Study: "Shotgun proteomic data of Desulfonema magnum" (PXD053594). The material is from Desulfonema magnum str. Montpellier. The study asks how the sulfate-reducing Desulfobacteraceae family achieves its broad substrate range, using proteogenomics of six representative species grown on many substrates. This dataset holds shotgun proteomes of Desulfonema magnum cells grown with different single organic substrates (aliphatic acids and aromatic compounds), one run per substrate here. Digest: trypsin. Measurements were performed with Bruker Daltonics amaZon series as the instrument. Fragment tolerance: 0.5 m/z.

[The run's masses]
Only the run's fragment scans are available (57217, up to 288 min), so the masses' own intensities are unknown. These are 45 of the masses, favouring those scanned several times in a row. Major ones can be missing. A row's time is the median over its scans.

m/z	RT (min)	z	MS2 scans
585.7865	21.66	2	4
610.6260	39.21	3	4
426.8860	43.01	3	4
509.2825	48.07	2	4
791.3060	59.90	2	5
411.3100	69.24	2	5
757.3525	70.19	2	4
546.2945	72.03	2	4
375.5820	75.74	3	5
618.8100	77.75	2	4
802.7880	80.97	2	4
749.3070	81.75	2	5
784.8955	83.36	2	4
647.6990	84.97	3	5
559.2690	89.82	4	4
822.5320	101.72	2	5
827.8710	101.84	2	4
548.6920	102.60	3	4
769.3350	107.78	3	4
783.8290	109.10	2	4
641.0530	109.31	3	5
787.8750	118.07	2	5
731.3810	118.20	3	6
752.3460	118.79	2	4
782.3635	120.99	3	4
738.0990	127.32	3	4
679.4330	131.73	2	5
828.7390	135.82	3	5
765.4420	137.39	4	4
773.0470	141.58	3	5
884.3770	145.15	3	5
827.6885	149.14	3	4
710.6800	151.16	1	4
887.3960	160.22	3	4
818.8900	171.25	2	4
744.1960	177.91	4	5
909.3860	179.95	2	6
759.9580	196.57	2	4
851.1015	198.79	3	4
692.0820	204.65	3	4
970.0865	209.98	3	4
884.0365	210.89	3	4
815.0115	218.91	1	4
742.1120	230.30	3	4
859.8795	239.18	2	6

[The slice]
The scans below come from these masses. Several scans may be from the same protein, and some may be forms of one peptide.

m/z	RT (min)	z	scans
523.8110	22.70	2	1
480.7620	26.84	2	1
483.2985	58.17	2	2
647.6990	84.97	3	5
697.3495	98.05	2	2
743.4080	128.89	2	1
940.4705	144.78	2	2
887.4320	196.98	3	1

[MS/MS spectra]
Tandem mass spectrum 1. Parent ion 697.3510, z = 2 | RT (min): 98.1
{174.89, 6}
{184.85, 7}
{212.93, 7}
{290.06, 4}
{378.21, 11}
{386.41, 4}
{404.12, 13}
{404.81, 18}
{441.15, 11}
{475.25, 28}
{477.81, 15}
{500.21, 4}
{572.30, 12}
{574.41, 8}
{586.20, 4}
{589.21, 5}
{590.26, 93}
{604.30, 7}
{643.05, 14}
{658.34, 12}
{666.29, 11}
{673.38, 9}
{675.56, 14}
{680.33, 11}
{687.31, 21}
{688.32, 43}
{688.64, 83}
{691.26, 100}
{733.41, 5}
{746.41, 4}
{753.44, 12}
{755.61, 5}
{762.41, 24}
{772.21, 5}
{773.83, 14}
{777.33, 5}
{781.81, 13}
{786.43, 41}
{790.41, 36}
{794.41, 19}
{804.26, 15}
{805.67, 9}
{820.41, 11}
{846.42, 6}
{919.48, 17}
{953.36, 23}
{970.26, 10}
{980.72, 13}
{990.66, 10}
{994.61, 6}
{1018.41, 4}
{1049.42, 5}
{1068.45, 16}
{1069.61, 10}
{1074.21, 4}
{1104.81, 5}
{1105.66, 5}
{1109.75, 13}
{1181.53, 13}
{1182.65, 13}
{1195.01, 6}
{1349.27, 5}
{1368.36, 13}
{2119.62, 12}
Peptide: VILDYVTDANDR
Estimated probability: 99%
Labelled peaks: 290.06: y2+; 404.12: y3+; 441.15: b4+; 475.25: y4+; 572.30: y5-H2O+; 586.20: b5-H2O+; 590.26: y5+; 604.30: b5+; 673.38: y6-H2O+; 688.64: precursor-H2O++; 691.26: y6+; 772.21: y7-H2O+; 786.43: b7-H2O+; 790.41: y7+; 919.48: b8+; 953.36: y8+; 990.66: b9+; 1068.45: y9+; 1069.61: y9+ 13C; 1181.53: y10+; 1182.65: y10+ 13C

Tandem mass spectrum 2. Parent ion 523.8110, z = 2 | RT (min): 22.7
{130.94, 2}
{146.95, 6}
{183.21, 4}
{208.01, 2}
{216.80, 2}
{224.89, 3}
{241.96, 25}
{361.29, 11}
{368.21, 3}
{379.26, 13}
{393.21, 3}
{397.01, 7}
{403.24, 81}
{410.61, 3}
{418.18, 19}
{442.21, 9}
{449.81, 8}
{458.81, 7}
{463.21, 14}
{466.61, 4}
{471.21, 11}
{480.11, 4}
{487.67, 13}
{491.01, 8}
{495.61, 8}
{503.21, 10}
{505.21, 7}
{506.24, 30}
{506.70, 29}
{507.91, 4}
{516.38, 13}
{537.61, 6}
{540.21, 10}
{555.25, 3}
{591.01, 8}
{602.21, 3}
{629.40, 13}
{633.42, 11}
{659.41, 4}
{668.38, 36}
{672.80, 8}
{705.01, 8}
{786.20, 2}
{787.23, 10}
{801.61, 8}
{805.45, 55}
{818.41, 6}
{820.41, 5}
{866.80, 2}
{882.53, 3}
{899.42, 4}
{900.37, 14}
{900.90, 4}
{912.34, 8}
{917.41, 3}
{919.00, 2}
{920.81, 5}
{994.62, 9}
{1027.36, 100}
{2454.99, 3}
Peptide: LQHHLTAVK
Estimated probability: 98%
Labelled peaks: 146.95: y1+; 224.89: b2-NH3+; 241.96: b2+; 361.29: b3-H2O+; 379.26: b3+; 403.24: y7++; 418.18: y4+; 442.21: b8-NH3++ or b8-H2O++; 516.38: b4+; 629.40: b5+; 668.38: y6+; 787.23: y7-H2O+; 801.61: b7+; 805.45: y7+; 882.53: b8-H2O+; 900.37: b8+

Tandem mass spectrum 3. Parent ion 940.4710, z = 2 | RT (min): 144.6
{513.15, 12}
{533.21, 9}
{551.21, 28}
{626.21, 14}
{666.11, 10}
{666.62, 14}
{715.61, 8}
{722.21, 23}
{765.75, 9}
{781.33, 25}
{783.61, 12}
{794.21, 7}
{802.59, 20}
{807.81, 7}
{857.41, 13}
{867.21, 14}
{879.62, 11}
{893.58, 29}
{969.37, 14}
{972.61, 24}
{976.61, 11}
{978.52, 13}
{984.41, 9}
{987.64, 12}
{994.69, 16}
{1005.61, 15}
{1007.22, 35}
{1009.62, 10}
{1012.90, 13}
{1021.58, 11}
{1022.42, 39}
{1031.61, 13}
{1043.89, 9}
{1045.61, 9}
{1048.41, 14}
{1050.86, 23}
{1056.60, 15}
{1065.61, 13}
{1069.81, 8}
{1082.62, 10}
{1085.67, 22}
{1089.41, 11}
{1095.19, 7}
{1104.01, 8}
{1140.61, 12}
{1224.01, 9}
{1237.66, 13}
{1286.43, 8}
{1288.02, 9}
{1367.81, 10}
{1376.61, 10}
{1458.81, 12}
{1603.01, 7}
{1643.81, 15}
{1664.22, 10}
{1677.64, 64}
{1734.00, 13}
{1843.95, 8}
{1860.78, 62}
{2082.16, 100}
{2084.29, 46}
Peptide: SDFYINVFLDDEKFK
Estimated probability: 99%
Labelled peaks: 513.15: b4+; 533.21: y4-H2O+; 551.21: y4+; 626.21: b5+; 722.21: b6-H2O+; 765.75: y12++; 781.33: y6+; 794.21: b13++; 969.37: b8-NH3+; 1140.61: y9+; 1677.64: y13+

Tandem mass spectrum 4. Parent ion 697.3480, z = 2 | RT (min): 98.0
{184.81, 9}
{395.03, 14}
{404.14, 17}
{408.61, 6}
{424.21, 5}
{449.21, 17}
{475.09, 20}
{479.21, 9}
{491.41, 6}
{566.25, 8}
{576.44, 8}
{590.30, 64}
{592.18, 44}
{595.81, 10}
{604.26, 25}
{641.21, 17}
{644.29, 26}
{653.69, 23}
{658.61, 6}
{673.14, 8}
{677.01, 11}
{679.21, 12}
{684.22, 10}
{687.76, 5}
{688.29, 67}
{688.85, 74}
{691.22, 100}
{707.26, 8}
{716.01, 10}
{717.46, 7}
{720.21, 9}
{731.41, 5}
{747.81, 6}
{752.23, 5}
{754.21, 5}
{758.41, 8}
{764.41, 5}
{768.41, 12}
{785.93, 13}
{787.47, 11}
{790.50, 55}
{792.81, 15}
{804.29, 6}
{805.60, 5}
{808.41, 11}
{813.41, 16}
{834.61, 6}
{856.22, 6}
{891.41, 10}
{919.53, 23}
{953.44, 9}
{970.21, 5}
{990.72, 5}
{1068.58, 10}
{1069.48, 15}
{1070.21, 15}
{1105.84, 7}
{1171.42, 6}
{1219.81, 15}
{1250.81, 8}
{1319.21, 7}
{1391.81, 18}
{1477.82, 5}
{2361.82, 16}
Same precursor as scan 1 and at about the same time. Recurring here: scan 1's b9+, y3+, y4+, y5+, y6+, y7+, y8+ and y9+.
Peptide: VILDYVTDANDR
Estimated probability: 99%
Labelled peaks: 404.14: y3+; 424.21: b4-NH3+; 475.09: y4+; 576.44: a5+; 590.30: y5+; 604.26: b5+; 673.14: y6-H2O+; 688.29: precursor-H2O++; 691.22: y6+; 790.50: y7+; 804.29: b7+; 891.41: a8+; 919.53: b8+; 953.44: y8+; 990.72: b9+; 1068.58: y9+; 1219.81: b11+

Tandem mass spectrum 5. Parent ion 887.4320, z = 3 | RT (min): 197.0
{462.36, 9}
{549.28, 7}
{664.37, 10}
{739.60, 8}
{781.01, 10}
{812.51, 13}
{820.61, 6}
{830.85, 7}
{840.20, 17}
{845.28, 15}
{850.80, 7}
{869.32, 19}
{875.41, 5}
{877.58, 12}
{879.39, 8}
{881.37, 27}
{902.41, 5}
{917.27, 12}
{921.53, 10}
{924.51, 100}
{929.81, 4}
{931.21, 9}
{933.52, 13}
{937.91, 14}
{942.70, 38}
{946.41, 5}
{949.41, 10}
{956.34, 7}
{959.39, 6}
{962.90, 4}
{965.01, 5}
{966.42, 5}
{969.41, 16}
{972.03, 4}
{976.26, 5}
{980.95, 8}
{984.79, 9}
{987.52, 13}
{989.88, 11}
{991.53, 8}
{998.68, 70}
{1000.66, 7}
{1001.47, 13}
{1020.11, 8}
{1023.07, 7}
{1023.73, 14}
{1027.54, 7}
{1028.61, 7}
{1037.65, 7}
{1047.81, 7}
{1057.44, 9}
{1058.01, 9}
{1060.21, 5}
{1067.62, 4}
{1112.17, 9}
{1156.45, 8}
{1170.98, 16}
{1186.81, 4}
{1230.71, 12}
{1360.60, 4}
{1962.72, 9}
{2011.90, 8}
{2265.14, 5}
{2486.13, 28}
Peptide: SKYTSPLFPPPMQFPEPEPISDR
Estimated probability: 90%
Labelled peaks: 462.36: b4-H2O+; 549.28: b5-H2O+; 664.37: b6+; 820.61: y14++; 869.32: y15++; 881.37: precursor-H2O+++; 924.51: b8+ or b16++; 933.52: y16-H2O++; 942.70: y16++ or y8+; 998.68: y17++; 1028.61: b18-H2O++; 1037.65: b18++; 1047.81: y18++; 2265.14: y20-NH3+; 2486.13: b22+

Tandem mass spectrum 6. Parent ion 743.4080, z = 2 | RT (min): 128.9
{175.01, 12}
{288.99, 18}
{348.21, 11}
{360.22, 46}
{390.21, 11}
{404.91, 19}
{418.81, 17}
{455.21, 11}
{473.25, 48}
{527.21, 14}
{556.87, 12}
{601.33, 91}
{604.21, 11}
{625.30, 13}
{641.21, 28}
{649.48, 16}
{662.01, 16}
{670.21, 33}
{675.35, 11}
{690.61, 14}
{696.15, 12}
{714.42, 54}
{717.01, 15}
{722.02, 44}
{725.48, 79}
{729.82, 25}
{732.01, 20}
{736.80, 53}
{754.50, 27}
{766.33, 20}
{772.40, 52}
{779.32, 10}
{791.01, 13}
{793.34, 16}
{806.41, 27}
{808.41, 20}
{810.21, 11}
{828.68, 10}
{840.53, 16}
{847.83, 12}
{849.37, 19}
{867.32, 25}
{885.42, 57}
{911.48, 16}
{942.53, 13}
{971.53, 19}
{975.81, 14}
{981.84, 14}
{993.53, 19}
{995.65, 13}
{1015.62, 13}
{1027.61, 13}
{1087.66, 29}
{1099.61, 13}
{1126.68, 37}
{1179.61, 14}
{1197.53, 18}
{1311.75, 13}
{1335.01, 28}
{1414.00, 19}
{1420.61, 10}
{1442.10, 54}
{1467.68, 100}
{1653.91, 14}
Peptide: SDIAGAGSLIGALANR
Estimated probability: 99%
Labelled peaks: 175.01: a2+ or y1+; 360.22: y3+; 455.21: y4-H2O+; 473.25: y4+; 527.21: y5-NH3+; 601.33: y6+; 641.21: b8-H2O+; 714.42: y7+; 772.40: b9+; 885.42: b10+; 942.53: b11+; 971.53: y10+; 1099.61: y12+; 1126.68: b13+; 1179.61: b14-H2O+; 1197.53: b14+; 1311.75: b15+

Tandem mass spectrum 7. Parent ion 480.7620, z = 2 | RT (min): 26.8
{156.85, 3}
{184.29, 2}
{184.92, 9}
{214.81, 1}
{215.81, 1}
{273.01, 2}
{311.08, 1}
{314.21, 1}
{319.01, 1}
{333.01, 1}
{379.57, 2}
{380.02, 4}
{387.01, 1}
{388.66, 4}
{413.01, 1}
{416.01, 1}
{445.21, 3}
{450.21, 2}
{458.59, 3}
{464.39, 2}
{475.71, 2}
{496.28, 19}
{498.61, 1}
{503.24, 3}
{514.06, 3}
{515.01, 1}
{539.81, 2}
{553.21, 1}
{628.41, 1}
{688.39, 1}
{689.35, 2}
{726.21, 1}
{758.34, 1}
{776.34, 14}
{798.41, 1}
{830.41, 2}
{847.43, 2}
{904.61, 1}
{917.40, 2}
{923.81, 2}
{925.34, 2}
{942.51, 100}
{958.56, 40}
Peptide: LASGEVAGEK
Estimated probability: 99%
Labelled peaks: 184.92: b2+; 388.66: y8++; 503.24: y5+; 689.35: y7+; 776.34: y8+; 847.43: y9+

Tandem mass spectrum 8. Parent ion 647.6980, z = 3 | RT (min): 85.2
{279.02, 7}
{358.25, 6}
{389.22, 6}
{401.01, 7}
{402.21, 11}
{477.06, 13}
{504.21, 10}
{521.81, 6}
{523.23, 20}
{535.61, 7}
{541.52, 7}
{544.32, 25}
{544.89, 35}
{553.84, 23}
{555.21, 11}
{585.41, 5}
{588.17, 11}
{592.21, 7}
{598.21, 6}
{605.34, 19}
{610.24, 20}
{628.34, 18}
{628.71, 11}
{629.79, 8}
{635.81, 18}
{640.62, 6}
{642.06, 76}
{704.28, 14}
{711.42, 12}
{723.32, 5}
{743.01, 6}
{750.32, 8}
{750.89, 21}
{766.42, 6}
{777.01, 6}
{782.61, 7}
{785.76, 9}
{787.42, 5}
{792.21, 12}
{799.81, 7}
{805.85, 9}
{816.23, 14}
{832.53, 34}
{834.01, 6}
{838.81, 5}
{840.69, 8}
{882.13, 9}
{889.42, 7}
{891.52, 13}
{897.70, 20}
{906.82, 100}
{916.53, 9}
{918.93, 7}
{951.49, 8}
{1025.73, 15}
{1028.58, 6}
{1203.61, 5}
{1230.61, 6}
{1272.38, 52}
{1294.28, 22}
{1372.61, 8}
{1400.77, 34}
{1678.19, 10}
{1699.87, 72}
Peptide: KIEAVGLADQVQEIDGKK
Estimated probability: 99%
Labelled peaks: 523.23: y9++ or b5-H2O+; 541.52: b5+; 553.84: b11-H2O++; 598.21: b6+; 605.34: y17+++; 642.06: precursor-H2O+++; 711.42: b7+; 750.89: y14++; 777.01: y15-H2O++; 782.61: b8+; 785.76: y15++; 805.85: b15++; 834.01: b16++; 906.82: y17++; 916.53: y8+; 1025.73: b10+; 1230.61: y11+; 1400.77: y13+; 1699.87: y16+

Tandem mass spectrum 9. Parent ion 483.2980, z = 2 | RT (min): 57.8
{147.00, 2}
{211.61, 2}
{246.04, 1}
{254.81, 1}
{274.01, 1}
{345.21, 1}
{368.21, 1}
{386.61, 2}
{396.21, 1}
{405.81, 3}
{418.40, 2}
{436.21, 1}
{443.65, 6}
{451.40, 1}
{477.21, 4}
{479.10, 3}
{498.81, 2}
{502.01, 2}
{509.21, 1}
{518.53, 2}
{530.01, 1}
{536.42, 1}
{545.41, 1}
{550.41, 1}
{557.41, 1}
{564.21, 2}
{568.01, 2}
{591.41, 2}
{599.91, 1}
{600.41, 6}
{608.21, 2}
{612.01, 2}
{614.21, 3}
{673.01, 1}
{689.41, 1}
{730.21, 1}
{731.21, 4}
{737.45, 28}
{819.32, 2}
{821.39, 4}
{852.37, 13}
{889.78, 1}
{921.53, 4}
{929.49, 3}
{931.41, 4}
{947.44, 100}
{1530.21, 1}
Peptide: IDHLGIAVK
Estimated probability: 99%
Labelled peaks: 147.00: y1+; 246.04: y2+; 479.10: b4+; 600.41: y6+; 737.45: y7+; 819.32: b8+; 852.37: y8+

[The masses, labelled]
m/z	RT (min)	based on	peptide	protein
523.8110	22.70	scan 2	LQHHLTAVK	prkA
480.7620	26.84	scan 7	LASGEVAGEK	prkA
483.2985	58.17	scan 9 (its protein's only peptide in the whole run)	IDHLGIAVK	mce (rests on one peptide)
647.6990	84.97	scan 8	KIEAVGLADQVQEIDGKK	Uncharacterized protein (A0A975BS28)
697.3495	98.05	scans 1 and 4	VILDYVTDANDR	prkA
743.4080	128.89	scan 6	SDIAGAGSLIGALANR	prkA
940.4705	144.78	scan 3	SDFYINVFLDDEKFK	Uncharacterized protein (A0A975BS28)
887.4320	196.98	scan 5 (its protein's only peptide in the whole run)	SKYTSPLFPPPMQFPEPEPISDR	Protease domain-containing protein (A0A975GLW4) (rests on one peptide)

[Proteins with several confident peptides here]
- Scans 1, 2, 4, 6 and 7: 4 peptides of Serine protein kinase (prkA, A0A975GNY4). These scans cover residues 9-17, 414-423, 486-497 and 630-645 of its 686 residues.
- Scans 3 and 8: 2 peptides of Uncharacterized protein (dnm_066050, A0A975BS28). These scans cover residues 2-34 of its 110 residues.